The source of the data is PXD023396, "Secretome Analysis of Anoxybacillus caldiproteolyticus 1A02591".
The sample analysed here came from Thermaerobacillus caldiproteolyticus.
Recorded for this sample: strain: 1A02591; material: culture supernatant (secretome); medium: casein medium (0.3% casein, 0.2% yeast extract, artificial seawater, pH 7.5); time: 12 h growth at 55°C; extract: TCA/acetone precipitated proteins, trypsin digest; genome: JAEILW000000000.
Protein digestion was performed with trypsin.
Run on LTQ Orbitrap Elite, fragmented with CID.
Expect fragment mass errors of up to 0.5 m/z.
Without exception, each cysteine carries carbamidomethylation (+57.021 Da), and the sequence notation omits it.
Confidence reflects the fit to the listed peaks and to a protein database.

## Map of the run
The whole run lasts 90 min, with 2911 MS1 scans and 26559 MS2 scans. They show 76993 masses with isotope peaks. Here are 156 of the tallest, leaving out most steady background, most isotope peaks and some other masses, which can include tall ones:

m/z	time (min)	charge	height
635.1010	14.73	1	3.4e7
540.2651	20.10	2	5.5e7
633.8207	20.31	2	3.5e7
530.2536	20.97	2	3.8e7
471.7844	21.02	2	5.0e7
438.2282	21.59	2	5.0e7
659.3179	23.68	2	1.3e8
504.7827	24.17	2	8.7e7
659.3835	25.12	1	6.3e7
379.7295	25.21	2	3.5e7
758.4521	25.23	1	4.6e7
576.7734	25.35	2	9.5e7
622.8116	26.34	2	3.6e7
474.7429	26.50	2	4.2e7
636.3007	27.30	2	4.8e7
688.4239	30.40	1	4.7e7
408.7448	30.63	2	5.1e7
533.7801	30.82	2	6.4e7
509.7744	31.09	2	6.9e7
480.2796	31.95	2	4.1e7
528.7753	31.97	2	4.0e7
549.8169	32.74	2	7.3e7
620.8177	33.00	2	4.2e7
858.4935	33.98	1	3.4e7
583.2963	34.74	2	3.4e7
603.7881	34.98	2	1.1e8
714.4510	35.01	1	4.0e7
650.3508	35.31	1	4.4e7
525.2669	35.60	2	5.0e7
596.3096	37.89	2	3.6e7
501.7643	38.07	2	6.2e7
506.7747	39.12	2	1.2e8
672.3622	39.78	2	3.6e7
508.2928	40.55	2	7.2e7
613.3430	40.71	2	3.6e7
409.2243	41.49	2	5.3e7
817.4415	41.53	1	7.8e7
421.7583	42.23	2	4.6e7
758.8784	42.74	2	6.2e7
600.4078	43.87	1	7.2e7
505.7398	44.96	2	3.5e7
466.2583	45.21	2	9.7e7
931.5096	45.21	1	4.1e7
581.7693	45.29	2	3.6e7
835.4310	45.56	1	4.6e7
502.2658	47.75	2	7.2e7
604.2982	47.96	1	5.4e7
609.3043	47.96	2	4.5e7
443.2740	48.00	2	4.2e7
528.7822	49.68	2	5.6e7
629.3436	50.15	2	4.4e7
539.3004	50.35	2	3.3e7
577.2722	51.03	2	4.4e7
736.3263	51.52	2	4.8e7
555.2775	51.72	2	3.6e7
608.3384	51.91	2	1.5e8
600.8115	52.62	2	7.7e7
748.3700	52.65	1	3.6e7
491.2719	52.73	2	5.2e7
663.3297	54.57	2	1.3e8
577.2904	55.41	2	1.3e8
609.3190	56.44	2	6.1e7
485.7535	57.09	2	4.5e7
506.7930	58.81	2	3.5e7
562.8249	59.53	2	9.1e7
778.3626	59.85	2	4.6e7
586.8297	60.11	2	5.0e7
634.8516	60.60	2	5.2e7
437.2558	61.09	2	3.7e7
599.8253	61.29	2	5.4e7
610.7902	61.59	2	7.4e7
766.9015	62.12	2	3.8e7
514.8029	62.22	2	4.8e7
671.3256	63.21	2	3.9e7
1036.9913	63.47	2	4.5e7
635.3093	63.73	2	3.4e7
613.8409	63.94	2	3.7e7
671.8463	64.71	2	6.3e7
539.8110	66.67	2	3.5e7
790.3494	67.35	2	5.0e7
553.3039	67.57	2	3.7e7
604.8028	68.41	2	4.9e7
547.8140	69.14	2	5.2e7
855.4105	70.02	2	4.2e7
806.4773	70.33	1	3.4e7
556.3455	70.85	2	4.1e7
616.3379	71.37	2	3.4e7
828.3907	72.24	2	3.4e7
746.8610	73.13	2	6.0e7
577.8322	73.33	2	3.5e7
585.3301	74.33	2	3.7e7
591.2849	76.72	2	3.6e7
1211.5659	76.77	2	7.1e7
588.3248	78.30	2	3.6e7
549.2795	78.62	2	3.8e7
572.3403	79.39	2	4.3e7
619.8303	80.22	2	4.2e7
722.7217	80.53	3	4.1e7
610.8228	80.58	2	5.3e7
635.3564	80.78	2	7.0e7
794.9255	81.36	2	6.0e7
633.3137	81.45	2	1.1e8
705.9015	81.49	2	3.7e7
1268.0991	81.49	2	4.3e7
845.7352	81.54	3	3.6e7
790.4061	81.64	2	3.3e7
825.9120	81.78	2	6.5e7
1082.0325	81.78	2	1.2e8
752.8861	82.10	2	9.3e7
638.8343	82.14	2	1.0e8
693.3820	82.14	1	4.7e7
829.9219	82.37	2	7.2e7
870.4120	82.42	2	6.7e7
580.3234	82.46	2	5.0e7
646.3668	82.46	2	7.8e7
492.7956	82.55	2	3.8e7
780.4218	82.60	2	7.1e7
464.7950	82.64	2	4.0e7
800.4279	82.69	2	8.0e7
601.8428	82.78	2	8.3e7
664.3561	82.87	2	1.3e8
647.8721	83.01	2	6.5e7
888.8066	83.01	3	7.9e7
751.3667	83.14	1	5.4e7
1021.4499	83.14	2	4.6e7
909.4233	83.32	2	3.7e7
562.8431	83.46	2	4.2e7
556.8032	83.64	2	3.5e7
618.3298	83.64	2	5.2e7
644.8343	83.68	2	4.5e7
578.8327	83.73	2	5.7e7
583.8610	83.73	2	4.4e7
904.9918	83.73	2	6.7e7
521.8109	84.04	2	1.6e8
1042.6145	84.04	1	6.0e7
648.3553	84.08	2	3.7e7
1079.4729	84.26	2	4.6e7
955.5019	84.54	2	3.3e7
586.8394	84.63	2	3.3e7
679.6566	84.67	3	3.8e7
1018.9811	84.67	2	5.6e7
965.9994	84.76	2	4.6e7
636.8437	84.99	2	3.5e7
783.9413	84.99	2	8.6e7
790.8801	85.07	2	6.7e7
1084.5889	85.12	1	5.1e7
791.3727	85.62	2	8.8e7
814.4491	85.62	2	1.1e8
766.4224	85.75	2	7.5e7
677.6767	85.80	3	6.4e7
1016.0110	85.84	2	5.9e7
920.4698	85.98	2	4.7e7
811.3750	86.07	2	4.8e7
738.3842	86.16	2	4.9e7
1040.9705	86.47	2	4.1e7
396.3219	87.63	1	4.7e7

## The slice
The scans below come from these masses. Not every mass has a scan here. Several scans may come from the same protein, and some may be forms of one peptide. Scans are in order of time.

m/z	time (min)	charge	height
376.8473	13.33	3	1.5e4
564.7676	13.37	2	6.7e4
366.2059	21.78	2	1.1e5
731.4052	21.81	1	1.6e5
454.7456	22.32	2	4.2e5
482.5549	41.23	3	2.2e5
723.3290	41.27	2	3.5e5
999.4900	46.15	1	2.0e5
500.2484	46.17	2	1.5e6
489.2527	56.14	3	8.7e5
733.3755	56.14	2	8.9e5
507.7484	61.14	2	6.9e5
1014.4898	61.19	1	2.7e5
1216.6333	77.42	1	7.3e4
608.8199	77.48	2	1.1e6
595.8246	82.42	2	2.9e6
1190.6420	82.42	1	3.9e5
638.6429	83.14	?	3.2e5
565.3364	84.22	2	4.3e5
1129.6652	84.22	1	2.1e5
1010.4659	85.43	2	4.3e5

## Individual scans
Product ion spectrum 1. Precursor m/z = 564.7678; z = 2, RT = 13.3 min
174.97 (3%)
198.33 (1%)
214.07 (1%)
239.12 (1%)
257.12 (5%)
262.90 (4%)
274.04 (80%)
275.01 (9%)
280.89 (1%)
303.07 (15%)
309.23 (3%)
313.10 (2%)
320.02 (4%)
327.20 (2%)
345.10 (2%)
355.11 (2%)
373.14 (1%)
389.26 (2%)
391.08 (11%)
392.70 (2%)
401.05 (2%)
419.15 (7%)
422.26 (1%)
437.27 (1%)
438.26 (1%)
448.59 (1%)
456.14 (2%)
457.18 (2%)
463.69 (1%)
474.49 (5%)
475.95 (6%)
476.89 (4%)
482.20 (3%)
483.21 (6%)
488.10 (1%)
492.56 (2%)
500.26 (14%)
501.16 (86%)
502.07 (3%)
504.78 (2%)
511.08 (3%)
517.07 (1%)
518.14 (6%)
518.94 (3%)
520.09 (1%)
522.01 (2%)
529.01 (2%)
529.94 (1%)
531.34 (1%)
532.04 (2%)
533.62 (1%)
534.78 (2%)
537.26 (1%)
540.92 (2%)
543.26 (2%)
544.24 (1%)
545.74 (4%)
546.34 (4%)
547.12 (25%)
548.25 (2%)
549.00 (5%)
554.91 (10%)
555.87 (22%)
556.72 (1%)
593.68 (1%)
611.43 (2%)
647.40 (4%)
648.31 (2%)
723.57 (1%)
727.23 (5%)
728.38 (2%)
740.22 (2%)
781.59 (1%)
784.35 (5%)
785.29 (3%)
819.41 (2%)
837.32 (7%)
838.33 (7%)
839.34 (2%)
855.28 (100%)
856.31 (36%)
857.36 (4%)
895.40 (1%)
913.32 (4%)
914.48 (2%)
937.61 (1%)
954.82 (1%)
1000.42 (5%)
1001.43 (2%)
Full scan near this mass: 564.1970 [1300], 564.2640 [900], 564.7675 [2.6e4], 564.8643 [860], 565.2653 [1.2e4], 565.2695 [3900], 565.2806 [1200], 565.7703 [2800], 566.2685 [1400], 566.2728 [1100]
Fragment ions: b7 = 855.28; y8^2 or y4-NH3 = 501.16; y2 = 274.04; b7+i = 856.31; prec-H2O^2 = 555.87; y4-H2O = 500.26; b7-NH3 = 838.33; b7-H2O = 837.32; y4 = 518.14; y6 = 784.35; y2-NH3 = 257.12; y8 = 1000.42; y7 = 913.32; b4 = 482.20; y6+i = 785.29; y1 = 174.97; y8+i = 1001.43; b7-NH3+i = 839.34; y7+i = 914.48
Hits: {"KSEHEEDVR": "very high"}
Protein: Pullulanase (HNR31_000609, A0A7V9Z4E6, Thermaerobacillus caldiproteolyticus)

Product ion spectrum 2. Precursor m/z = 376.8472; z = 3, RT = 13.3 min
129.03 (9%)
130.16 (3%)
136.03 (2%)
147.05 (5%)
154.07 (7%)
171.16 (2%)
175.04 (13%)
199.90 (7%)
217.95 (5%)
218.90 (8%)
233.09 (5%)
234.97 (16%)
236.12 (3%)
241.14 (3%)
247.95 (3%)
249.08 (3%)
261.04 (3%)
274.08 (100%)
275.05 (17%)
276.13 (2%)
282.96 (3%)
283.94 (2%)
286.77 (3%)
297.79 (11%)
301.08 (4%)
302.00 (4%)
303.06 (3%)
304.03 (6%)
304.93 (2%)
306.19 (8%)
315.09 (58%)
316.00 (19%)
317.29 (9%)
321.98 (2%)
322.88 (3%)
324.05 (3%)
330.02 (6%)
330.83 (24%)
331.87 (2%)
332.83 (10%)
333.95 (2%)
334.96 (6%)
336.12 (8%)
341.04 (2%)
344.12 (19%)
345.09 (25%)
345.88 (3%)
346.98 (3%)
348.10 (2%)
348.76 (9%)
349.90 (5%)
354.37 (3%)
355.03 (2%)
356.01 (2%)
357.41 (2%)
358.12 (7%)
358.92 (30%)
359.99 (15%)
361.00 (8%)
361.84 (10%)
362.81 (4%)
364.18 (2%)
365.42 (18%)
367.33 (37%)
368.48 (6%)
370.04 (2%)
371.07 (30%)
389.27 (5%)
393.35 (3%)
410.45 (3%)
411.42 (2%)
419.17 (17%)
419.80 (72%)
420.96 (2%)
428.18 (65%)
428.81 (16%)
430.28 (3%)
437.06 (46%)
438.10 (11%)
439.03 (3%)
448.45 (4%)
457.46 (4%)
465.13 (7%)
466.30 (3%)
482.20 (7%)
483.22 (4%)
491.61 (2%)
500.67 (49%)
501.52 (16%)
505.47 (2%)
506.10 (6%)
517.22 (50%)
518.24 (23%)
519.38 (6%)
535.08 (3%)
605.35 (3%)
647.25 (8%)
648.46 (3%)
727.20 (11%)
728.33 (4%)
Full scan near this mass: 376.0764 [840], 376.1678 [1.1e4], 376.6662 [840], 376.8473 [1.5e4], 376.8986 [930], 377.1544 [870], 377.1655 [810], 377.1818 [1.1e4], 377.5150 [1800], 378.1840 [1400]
Same neutral mass as scan 1, at another charge and at about the same time. The peaks in common include scan 1's b4, y1 and y2.
Fragment ions: y2 = 274.08; b7^2 = 428.18; y8^2 = 500.67; b3 = 345.09; b7-H2O^2 = 419.17; y1 = 175.04; b6-H2O^2 = 361.84; b5^2 = 306.19; y5 = 647.25; b4 = 482.20
Hits: {"KSEHEEDVR": "very high"}
Protein: Pullulanase (HNR31_000609, A0A7V9Z4E6, Thermaerobacillus caldiproteolyticus)

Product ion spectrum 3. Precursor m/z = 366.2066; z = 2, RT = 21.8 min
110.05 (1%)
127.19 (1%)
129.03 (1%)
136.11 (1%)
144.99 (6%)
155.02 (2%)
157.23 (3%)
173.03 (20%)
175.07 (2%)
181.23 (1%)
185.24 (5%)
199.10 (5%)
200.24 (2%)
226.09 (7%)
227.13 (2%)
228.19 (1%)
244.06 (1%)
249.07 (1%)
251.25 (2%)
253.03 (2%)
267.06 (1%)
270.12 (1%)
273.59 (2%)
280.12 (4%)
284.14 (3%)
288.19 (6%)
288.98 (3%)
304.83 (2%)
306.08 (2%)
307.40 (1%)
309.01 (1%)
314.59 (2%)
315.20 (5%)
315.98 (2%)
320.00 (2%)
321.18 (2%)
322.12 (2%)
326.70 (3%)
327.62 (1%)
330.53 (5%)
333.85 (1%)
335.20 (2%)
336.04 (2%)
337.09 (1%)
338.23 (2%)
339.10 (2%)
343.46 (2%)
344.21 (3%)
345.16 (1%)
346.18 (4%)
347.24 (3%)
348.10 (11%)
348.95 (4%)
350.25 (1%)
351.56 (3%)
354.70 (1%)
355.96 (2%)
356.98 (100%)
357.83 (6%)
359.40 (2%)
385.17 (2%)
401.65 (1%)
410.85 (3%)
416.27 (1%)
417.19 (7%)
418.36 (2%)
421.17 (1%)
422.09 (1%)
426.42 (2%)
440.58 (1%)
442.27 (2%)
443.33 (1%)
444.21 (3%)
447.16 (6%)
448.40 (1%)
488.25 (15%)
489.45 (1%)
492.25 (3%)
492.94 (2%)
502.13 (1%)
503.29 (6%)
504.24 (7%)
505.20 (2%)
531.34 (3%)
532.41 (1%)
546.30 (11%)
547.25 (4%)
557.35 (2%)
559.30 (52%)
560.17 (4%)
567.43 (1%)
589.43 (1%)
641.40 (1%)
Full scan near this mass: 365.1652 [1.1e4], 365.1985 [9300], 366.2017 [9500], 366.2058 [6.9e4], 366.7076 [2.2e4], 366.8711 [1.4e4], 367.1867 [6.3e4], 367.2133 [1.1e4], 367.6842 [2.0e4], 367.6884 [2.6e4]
Fragment ions: prec-H2O^2 = 356.98; y5 = 559.30; b2 = 173.03; y4 = 488.25; b3-H2O = 226.09; y3 = 417.19; a2 = 144.99; y2 = 288.19; b4 = 315.20; y5+i = 560.17; b5 = 444.21; y1 = 175.07; y3+i = 418.36; y4+i = 489.45
Hits: {"ATAAEIR": "very high"}
Protein: Pullulanase (HNR31_000609, A0A7V9Z4E6, Thermaerobacillus caldiproteolyticus)

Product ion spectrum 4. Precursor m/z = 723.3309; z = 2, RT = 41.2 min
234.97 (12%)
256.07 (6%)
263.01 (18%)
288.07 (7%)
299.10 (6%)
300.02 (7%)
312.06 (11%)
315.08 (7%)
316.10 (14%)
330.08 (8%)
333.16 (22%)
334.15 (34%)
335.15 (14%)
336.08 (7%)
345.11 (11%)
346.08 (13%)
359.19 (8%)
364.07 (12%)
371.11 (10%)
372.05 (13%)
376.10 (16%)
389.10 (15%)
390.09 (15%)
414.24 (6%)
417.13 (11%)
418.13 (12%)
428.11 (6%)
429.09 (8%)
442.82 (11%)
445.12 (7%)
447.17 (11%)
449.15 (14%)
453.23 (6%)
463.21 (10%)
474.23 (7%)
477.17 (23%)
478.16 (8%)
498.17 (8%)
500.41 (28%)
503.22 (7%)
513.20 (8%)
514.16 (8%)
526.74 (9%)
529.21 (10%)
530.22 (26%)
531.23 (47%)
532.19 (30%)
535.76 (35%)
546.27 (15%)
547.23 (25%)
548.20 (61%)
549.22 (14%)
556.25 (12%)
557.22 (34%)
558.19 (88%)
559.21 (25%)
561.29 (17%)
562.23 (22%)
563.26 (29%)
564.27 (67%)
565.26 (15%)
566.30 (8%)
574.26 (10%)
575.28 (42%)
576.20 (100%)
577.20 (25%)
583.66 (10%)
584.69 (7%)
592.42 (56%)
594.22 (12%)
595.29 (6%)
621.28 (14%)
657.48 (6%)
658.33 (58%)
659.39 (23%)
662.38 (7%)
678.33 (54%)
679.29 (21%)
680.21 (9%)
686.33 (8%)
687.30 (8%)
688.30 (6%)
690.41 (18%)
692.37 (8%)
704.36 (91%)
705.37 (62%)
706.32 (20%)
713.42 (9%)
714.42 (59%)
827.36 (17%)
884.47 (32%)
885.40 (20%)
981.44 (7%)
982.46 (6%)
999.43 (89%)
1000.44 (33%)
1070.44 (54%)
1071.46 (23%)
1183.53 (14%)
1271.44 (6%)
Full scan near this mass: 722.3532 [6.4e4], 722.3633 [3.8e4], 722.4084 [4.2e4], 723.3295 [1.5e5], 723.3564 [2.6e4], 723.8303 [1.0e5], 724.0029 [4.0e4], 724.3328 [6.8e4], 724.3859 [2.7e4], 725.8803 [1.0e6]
Fragment ions: y9 = 999.43; prec-H2O^2 = 714.42; y11^2 = 592.42; y10 = 1070.44; y10^2 = 535.76; y9+i = 1000.44; y8 = 884.47; y9^2 = 500.41; y10+i = 1071.46; b5 = 562.23; y6 = 690.41; b2 = 263.01; y7 = 827.36; y5 = 561.29; b3 = 376.10; y11 = 1183.53; a2 = 234.97; y8^2 = 442.82; b4 = 447.17; y3 = 345.11; b4-H2O = 429.09; y9-H2O = 981.44; y4 = 474.23; b12 = 1271.44; y7^2 = 414.24; y2-H2O = 256.07
Hits: {"MMIAN(+0.98)GHESEAVR": "very high"}
Protein: Pullulanase (HNR31_000609, A0A7V9Z4E6, Thermaerobacillus caldiproteolyticus)

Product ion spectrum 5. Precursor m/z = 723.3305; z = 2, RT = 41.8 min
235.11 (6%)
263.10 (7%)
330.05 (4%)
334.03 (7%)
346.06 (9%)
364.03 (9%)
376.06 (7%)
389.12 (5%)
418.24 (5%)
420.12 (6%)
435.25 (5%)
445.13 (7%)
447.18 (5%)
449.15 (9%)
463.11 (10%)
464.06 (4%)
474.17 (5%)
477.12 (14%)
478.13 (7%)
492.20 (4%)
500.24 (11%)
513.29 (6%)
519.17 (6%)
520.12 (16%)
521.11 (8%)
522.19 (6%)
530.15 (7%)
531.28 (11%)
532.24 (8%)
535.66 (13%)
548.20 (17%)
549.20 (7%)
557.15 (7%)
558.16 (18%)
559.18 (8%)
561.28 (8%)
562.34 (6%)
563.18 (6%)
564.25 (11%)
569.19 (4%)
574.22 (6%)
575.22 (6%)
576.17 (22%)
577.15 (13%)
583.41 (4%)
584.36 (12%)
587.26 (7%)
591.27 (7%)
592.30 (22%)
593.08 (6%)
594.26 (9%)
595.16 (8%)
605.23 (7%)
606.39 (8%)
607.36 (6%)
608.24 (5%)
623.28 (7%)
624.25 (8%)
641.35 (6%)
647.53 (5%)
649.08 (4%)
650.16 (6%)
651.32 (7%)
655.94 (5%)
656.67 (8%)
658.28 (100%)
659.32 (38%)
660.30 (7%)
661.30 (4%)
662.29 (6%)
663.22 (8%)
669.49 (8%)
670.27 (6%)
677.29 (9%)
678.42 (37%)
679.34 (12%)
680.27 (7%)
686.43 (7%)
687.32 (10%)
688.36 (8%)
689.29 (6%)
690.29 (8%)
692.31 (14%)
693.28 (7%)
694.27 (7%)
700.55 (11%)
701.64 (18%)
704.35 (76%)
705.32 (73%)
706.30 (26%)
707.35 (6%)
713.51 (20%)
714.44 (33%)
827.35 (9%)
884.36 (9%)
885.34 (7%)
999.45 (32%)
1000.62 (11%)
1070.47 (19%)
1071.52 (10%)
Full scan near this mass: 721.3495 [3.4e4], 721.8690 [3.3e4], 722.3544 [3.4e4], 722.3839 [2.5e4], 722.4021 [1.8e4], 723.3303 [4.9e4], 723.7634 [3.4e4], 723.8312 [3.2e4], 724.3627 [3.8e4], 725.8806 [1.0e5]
Same precursor as scan 4. Shared peaks include scan 4's y6, y7, y8, y9, y9^2, y10, y10^2 and y11^2.
Fragment ions: y12^2 = 658.28; prec-H2O^2 = 714.44; y9 = 999.45; y11^2 = 592.30; y10 = 1070.47; y10^2 = 535.66; y9^2 = 500.24; y9+i = 1000.62; y10+i = 1071.52; y8 = 884.36; y7 = 827.35; y5 = 561.28; y6 = 690.29; b3 = 376.06; b2 = 263.10; a2 = 235.11; y4 = 474.17; b4 = 447.18
Hits: {"MMIAN(+0.98)GHESEAVR": "very high"}
Protein: Pullulanase (HNR31_000609, A0A7V9Z4E6, Thermaerobacillus caldiproteolyticus)

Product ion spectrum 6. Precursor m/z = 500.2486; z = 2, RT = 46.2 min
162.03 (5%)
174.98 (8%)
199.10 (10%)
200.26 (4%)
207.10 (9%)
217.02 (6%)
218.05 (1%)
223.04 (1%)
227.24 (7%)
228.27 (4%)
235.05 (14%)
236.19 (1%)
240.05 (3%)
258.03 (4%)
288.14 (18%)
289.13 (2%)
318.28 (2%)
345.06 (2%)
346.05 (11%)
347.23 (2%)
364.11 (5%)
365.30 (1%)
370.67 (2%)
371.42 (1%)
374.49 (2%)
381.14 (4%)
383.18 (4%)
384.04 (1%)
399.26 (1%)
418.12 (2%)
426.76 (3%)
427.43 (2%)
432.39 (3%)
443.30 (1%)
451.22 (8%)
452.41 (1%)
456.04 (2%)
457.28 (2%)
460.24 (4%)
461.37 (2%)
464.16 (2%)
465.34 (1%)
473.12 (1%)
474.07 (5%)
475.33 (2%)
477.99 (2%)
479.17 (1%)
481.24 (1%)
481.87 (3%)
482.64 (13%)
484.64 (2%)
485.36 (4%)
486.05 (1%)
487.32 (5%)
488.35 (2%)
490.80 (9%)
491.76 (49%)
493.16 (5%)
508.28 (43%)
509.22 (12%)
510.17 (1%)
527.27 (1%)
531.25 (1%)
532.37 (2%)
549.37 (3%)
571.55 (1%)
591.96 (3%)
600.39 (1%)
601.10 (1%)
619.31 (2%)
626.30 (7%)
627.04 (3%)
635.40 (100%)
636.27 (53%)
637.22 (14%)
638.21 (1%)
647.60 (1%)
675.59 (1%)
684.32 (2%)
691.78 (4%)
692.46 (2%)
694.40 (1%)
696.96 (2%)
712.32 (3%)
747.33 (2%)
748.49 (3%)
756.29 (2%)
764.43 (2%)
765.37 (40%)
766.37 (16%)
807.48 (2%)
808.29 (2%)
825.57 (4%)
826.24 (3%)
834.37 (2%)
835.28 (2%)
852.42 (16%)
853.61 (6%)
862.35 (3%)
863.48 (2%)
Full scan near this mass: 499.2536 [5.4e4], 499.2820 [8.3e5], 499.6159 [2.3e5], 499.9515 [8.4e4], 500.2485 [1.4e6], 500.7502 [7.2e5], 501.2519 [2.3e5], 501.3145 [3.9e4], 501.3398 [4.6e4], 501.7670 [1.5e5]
Fragment ions: y5 = 636.27; y4 = 508.28; y6 = 765.37; y2 = 288.14; y7 = 852.42; y6+i = 766.37; y5+i = 637.22; b2 = 235.05; y4+i = 509.22; b3-H2O = 346.05; a2 = 207.10; y1 = 174.98; y3 = 451.22; y7+i = 853.61; b2-H2O = 217.02; b3 = 364.11; b4-H2O = 474.07; y6^2 = 383.18; b6 = 712.32; y7-H2O = 834.37; y3+i = 452.41; b3+i = 365.30
Hits: {"FSEQGYIR": "very high"}
Protein: Phosphoribosyl 1,2-cyclic phosphate phosphodiesterase (HNR31_002087, A0A7V9Z771, Thermaerobacillus caldiproteolyticus)

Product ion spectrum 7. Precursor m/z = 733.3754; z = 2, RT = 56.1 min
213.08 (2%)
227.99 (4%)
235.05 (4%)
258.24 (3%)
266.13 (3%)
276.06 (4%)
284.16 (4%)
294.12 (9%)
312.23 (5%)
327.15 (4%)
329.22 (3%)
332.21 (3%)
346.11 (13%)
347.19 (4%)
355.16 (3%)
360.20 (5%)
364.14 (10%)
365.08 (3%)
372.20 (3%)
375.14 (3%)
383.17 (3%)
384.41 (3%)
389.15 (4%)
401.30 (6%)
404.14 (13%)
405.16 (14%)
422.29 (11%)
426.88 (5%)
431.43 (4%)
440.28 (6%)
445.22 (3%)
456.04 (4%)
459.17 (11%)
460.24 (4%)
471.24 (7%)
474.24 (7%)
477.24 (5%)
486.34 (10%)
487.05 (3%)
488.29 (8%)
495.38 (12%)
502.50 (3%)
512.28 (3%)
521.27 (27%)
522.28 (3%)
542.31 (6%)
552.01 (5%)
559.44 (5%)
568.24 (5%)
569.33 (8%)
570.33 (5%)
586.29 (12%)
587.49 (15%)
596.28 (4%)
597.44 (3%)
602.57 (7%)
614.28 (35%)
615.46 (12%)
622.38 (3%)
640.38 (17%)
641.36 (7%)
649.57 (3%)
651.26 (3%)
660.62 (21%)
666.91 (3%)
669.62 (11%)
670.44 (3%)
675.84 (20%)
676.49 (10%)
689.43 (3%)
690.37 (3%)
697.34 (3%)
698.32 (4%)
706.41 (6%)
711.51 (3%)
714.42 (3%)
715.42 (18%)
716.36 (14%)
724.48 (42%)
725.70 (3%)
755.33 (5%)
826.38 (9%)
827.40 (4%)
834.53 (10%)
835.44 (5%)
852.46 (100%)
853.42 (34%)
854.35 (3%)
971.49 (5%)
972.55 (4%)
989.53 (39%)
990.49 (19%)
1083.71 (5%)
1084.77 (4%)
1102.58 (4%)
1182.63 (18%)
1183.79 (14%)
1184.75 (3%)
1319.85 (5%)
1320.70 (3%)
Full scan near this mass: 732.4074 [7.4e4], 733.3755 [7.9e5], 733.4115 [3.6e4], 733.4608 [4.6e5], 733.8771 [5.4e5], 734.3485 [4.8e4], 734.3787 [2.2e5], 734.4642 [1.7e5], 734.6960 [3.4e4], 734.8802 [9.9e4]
Fragment ions: y8 = 852.46; prec-H2O^2 = 724.48; y9 = 989.53; b5 = 614.28; y8+i = 853.42; b12^2 = 660.62; y12^2 = 675.84; y9+i = 990.49; b11 = 1182.63; y6 = 640.38; b11+i = 1183.79; b3-H2O = 346.11; b5+i = 615.46; a5 = 586.29; y9^2 = 495.38; b4-H2O = 459.17; b3 = 364.14; y8-H2O = 834.53; b7 = 826.38; y6+i = 641.36; b4 = 477.24; y9-H2O = 971.49; y7 = 755.33; b5-H2O = 596.28; a2 = 235.05; y2 = 284.16; y10 = 1102.58; b7+i = 827.40; y2-H2O = 266.13; y3 = 383.17; y6-H2O = 622.38; b3+i = 365.08
Hits: {"DFTIHPDSGIVHK": "very high"}
Protein: Pullulanase (HNR31_000609, A0A7V9Z4E6, Thermaerobacillus caldiproteolyticus)

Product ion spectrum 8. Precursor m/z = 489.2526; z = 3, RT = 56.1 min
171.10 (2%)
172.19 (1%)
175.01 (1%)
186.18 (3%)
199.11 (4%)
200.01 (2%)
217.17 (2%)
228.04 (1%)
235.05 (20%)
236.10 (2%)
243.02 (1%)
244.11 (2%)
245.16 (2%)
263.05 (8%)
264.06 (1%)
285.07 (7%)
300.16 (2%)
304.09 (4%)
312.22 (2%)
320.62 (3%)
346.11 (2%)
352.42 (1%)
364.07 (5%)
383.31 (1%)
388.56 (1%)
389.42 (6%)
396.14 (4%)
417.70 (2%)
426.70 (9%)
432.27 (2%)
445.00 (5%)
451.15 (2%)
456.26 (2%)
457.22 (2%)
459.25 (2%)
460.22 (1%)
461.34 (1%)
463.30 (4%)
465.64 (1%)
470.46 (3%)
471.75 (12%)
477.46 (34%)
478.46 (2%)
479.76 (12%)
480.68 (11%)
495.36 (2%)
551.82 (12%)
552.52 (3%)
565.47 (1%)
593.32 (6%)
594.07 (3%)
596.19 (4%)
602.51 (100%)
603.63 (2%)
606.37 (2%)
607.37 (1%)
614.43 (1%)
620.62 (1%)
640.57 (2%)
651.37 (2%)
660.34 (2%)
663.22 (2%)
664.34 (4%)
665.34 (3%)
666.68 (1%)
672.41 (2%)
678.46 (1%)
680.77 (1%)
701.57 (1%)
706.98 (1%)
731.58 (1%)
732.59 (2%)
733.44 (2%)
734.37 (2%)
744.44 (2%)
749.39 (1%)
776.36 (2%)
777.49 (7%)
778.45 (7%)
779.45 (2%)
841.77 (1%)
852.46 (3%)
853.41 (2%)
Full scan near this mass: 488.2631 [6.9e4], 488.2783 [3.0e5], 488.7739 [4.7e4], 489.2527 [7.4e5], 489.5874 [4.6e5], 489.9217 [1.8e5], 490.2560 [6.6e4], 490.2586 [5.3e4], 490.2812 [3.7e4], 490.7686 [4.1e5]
Same neutral mass as scan 7, in a different charge state and at about the same time. Shared peaks include scan 7's b3, b12^2 and y8.
Fragment ions: y11^2 = 602.51; a2 = 235.05; y10^2 = 551.82; y8^2 = 426.70; b2 = 263.05; b3 = 364.07; b5-H2O = 596.19; y6^2 = 320.62; y8 = 852.46; b12^2 = 660.34; y8+i = 853.41
Hits: {"DFTIHPDSGIVHK": "very high"}
Protein: Pullulanase (HNR31_000609, A0A7V9Z4E6, Thermaerobacillus caldiproteolyticus)

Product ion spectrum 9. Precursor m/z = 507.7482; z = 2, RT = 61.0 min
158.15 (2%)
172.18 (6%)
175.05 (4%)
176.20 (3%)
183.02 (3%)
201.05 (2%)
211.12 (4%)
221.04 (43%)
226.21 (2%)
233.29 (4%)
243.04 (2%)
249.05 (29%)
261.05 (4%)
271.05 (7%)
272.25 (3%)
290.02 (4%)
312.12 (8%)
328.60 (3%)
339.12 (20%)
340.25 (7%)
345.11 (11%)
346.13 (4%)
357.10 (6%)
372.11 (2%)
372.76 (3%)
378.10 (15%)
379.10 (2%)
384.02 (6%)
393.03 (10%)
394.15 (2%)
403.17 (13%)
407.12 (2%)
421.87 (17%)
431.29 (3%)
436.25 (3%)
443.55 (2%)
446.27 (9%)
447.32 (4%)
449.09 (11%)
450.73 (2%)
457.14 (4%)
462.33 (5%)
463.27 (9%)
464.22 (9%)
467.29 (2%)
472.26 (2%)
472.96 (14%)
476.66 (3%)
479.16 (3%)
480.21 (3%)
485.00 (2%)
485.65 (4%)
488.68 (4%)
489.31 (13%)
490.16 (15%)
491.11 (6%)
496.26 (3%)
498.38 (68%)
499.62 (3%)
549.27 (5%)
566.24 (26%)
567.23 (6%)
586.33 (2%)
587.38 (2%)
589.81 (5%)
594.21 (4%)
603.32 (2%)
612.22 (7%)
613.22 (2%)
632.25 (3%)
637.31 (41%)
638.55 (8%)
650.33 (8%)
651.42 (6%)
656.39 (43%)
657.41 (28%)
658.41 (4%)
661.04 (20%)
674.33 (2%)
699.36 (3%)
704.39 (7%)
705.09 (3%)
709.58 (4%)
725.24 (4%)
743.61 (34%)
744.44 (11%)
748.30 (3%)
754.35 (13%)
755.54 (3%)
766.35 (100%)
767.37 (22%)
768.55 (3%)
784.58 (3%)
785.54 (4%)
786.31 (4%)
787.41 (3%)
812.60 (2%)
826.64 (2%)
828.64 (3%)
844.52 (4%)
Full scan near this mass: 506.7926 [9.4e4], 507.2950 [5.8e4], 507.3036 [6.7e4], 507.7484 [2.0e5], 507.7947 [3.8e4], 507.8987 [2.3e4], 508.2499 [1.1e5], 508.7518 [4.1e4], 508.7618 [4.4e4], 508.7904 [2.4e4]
Fragment ions: y6 = 766.35; prec-H2O^2 = 498.38; a2 = 221.04; y5 = 637.31; b2 = 249.05; y4 = 566.24; y6+i = 767.37; b3 = 378.10; y3 = 403.17; b4 = 449.09; b5 = 612.22; y4+i = 567.23; y4-NH3 = 549.27; b5-H2O = 594.21; b6 = 725.24; y2 = 290.02; y1 = 175.05; y6-H2O = 748.30; b5+i = 613.22; b3+i = 379.10
Hits: {"TFEAYIDR": "very high"}
Protein: Pullulanase (HNR31_000609, A0A7V9Z4E6, Thermaerobacillus caldiproteolyticus)

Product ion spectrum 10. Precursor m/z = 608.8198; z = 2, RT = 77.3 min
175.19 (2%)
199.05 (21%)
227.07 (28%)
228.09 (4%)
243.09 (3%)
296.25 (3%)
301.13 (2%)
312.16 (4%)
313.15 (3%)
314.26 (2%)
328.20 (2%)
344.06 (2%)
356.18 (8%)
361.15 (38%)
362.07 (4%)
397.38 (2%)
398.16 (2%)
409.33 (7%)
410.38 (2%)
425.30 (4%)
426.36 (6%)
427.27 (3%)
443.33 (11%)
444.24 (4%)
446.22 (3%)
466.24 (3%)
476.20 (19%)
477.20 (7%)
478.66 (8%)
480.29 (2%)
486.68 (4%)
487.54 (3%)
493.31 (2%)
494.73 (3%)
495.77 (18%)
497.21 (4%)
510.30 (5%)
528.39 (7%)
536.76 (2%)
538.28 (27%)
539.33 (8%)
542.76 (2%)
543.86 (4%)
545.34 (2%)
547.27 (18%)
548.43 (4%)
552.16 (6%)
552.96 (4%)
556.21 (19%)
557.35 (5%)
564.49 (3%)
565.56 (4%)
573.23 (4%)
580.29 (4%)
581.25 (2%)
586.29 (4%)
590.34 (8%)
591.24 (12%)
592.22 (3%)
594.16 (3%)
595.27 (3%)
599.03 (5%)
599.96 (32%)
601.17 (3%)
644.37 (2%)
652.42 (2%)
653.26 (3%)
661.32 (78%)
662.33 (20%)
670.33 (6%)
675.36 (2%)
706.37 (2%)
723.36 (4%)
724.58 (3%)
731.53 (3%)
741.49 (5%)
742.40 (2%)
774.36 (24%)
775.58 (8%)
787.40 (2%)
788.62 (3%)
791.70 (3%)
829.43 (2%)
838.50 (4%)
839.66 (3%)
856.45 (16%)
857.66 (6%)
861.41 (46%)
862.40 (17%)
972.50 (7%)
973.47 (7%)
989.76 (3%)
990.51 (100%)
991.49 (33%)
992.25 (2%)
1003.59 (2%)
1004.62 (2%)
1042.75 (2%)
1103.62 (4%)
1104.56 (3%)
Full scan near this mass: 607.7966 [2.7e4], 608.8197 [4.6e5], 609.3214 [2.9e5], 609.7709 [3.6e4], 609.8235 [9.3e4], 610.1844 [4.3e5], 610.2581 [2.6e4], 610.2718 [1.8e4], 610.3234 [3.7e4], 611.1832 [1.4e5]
Fragment ions: y8 = 990.51; y5 = 661.32; y7 = 861.41; y2 = 361.15; y8+i = 991.49; prec-H2O^2 = 599.96; b2 = 227.07; b5-H2O = 538.28; y6 = 774.36; a2 = 199.05; y5+i = 662.33; y3 = 476.20; b5 = 556.21; y8^2 = 495.77; y4 = 547.27; y7+i = 862.40; b8 = 856.45; b4 = 443.33; b5-H2O+i = 539.33; b3 = 356.18; y3+i = 477.20; y8-H2O = 972.50; b6 = 670.33; b5+i = 557.35; b7 = 741.49; y4+i = 548.43; b8-H2O = 838.50; b4+i = 444.24; y2+i = 362.07; b4-H2O = 425.30; b7-H2O = 723.36; y9 = 1103.62; y9+i = 1104.56; b6-H2O = 652.42; b7+i = 742.40; y1 = 175.19; a3 = 328.20
Hits: {"ILESINADWR": "very high"}
Protein: Phosphoribosyl 1,2-cyclic phosphate phosphodiesterase (HNR31_002087, A0A7V9Z771, Thermaerobacillus caldiproteolyticus)

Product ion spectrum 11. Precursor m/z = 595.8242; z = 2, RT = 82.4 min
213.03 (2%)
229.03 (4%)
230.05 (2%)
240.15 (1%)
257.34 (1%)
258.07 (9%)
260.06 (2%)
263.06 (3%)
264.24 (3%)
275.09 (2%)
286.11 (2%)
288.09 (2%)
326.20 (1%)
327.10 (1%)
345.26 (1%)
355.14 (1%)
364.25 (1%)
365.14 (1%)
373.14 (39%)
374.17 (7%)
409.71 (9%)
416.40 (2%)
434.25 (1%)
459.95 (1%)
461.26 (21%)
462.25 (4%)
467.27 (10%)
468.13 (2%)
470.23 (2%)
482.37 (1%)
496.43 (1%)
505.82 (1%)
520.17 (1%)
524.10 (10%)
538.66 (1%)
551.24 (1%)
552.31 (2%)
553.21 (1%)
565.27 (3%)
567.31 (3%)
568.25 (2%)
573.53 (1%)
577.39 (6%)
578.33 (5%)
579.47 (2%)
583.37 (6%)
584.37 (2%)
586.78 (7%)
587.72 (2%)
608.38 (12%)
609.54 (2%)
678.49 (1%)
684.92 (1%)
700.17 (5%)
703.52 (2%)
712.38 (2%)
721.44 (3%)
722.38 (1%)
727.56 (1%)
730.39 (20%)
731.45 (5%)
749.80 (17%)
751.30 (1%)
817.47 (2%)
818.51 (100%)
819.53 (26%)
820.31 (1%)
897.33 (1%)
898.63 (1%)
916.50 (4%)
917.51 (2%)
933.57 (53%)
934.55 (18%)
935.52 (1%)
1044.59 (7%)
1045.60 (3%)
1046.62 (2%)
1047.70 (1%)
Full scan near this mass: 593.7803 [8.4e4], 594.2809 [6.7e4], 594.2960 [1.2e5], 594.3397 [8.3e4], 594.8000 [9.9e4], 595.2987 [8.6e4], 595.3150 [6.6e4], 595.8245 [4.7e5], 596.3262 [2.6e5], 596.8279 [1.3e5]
Fragment ions: y7 = 818.51; y8 = 933.57; b4 = 373.14; y7+i = 819.53; y4 = 461.26; b7 = 730.39; y8+i = 934.55; y5 = 608.38; y9^2 = 524.10; y8^2 = 467.27; y7^2 = 409.71; b3 = 258.07; b10 = 1044.59; b6 = 583.37; b7+i = 731.45; y4+i = 462.25; y6 = 721.44; b10+i = 1045.60; b6-H2O = 565.27; b8 = 817.47; b5 = 470.23; y2 = 275.09; b6+i = 584.37; y5+i = 609.54; y6+i = 722.38
Hits: {"SGIDPLFSVQK": "very high"}
Protein: Pullulanase (HNR31_000609, A0A7V9Z4E6, Thermaerobacillus caldiproteolyticus)

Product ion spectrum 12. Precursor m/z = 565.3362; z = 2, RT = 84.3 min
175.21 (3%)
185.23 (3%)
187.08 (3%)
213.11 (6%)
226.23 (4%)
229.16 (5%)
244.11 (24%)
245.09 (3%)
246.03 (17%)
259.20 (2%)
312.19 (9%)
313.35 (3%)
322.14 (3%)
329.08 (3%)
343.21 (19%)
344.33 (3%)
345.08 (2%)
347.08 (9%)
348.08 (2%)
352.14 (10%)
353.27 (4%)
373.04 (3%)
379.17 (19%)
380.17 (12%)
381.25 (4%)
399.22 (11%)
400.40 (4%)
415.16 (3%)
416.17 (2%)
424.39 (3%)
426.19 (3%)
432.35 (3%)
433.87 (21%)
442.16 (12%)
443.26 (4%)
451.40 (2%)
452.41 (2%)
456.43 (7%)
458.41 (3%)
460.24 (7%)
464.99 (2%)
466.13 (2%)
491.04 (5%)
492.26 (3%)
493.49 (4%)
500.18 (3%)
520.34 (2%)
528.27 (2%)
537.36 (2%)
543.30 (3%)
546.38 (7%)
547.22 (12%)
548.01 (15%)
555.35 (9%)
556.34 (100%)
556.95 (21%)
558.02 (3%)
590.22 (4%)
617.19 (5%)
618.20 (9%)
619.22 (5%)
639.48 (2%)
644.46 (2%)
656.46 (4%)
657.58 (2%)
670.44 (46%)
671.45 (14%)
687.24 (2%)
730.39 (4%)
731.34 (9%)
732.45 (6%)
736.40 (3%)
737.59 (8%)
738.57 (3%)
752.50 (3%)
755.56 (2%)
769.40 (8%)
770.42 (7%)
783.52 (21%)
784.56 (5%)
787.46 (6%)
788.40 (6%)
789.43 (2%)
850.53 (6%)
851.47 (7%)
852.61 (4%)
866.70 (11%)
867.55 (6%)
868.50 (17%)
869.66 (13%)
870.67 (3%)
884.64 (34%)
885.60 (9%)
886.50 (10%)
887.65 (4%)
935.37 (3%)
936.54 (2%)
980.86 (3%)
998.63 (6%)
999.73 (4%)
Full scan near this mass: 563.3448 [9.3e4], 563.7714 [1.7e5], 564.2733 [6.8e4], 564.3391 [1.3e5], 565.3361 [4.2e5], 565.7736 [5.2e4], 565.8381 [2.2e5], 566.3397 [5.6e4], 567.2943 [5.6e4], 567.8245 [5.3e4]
Fragment ions: prec-H2O^2 = 556.34; y6 = 670.44; y8 = 884.64; y2 = 244.11; y8-H2O^2 = 433.87; y7 = 783.52; y3 = 343.21; b2 = 246.03; b8-H2O = 868.50; y6+i = 671.45; b4-H2O = 442.16; b8 = 886.50; b3 = 347.08; y8+i = 885.60; b7-H2O = 769.40; b4 = 460.24; y4 = 456.43; b7 = 787.46; y9 = 998.63; y7+i = 784.56; b8+i = 887.65; y9+i = 999.73; b5-H2O = 543.30; b3-H2O = 329.08
Hits: {"MNTITILVPK": "very high"}
Protein: Pullulanase (HNR31_000609, A0A7V9Z4E6, Thermaerobacillus caldiproteolyticus)

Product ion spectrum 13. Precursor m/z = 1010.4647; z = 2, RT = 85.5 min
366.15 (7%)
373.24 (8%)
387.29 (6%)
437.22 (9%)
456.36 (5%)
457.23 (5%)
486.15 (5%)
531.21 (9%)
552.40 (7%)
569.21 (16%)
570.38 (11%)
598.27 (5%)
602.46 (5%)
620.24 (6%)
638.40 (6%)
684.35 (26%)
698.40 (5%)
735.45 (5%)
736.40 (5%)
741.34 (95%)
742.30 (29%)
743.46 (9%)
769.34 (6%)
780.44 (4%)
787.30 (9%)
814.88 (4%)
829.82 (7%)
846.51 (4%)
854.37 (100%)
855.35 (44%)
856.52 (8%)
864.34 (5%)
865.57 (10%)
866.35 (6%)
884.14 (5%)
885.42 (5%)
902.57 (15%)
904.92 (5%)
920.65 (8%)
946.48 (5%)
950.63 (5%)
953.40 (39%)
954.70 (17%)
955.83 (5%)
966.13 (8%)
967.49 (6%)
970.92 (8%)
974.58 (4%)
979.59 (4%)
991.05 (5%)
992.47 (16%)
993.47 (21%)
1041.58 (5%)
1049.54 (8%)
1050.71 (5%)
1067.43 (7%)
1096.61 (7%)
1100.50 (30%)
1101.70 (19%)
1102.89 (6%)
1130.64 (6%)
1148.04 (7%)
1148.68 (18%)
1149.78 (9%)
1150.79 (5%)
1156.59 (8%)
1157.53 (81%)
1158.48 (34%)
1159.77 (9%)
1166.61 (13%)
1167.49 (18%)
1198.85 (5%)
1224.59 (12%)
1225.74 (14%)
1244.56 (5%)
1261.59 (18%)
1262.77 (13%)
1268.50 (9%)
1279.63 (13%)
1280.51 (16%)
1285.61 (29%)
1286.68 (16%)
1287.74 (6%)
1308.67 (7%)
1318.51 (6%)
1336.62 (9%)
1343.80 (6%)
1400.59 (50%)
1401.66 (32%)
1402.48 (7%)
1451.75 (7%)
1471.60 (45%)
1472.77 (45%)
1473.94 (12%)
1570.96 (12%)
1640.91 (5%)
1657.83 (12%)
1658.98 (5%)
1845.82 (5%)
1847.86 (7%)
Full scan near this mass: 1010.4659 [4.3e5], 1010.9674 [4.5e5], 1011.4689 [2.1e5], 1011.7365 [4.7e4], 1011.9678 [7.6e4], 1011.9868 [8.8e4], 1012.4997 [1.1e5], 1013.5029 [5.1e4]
Fragment ions: y7 = 854.37; y6 = 741.34; y10 = 1157.53; y12 = 1400.59; y13+i = 1472.77; y13 = 1471.60; y7+i = 855.35; y8 = 953.40; y10+i = 1158.48; y12+i = 1401.66; y9 = 1100.50; y11 = 1285.61; y6+i = 742.30; y5 = 684.35; y9+i = 1101.70; b13-H2O = 1261.59; y11+i = 1286.68; y4 = 569.21; b13 = 1279.63; b12 = 1166.61; b13-H2O+i = 1262.77; y15 = 1657.83; b14 = 1336.62; y11-NH3 = 1268.50; b6-H2O = 531.21; b11-H2O = 1049.54; b11 = 1067.43; b15 = 1451.75; a14 = 1308.67; b7 = 620.24; y15+i = 1658.98; y13^2 = 736.40; b11-H2O+i = 1050.71; b8 = 735.45; b18 = 1845.82
Hits: {"GSAFSVADQGFVLGDCAYR": "very high"}
Protein: Pullulanase (HNR31_000609, A0A7V9Z4E6, Thermaerobacillus caldiproteolyticus)

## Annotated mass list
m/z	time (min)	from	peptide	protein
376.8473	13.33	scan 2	KSEHEEDVR	Pullulanase (A0A7V9Z4E6)
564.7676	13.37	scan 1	KSEHEEDVR	Pullulanase (A0A7V9Z4E6)
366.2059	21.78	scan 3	ATAAEIR	Pullulanase (A0A7V9Z4E6)
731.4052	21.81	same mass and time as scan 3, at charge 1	ATAAEIR	Pullulanase (A0A7V9Z4E6)
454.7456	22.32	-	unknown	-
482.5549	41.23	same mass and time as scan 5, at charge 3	MMIAN(+0.98)GHESEAVR	Pullulanase (A0A7V9Z4E6)
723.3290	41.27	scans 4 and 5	MMIAN(+0.98)GHESEAVR	Pullulanase (A0A7V9Z4E6)
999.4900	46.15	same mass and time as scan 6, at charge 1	FSEQGYIR	Phosphoribosyl 1,2-cyclic phosphate phosphodiesterase (A0A7V9Z771)
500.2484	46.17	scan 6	FSEQGYIR	Phosphoribosyl 1,2-cyclic phosphate phosphodiesterase (A0A7V9Z771)
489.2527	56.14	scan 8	DFTIHPDSGIVHK	Pullulanase (A0A7V9Z4E6)
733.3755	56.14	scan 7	DFTIHPDSGIVHK	Pullulanase (A0A7V9Z4E6)
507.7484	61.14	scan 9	TFEAYIDR	Pullulanase (A0A7V9Z4E6)
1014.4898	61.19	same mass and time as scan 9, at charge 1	TFEAYIDR	Pullulanase (A0A7V9Z4E6)
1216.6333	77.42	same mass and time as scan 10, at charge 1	ILESINADWR	Phosphoribosyl 1,2-cyclic phosphate phosphodiesterase (A0A7V9Z771)
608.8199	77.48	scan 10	ILESINADWR	Phosphoribosyl 1,2-cyclic phosphate phosphodiesterase (A0A7V9Z771)
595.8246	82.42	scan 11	SGIDPLFSVQK	Pullulanase (A0A7V9Z4E6)
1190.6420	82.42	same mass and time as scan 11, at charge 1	SGIDPLFSVQK	Pullulanase (A0A7V9Z4E6)
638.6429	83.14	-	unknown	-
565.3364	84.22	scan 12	MNTITILVPK	Pullulanase (A0A7V9Z4E6)
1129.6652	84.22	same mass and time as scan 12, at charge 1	MNTITILVPK	Pullulanase (A0A7V9Z4E6)
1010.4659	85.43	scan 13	GSAFSVADQGFVLGDCAYR	Pullulanase (A0A7V9Z4E6)

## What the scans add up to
- Scans 1, 2, 3, 4, 5, 7, 8, 9, 11, 12 and 13: 8 peptides of Pullulanase (HNR31_000609, A0A7V9Z4E6, Thermaerobacillus caldiproteolyticus). These scans cover residues 7-24, 228-240, 477-495, 537-549, 600-608, 626-632 and 692-702 of its 719 residues.
- Scans 6 and 10: 2 peptides of Phosphoribosyl 1,2-cyclic phosphate phosphodiesterase (HNR31_002087, A0A7V9Z771, Thermaerobacillus caldiproteolyticus). These scans cover residues 86-95 and 129-136 of its 284 residues.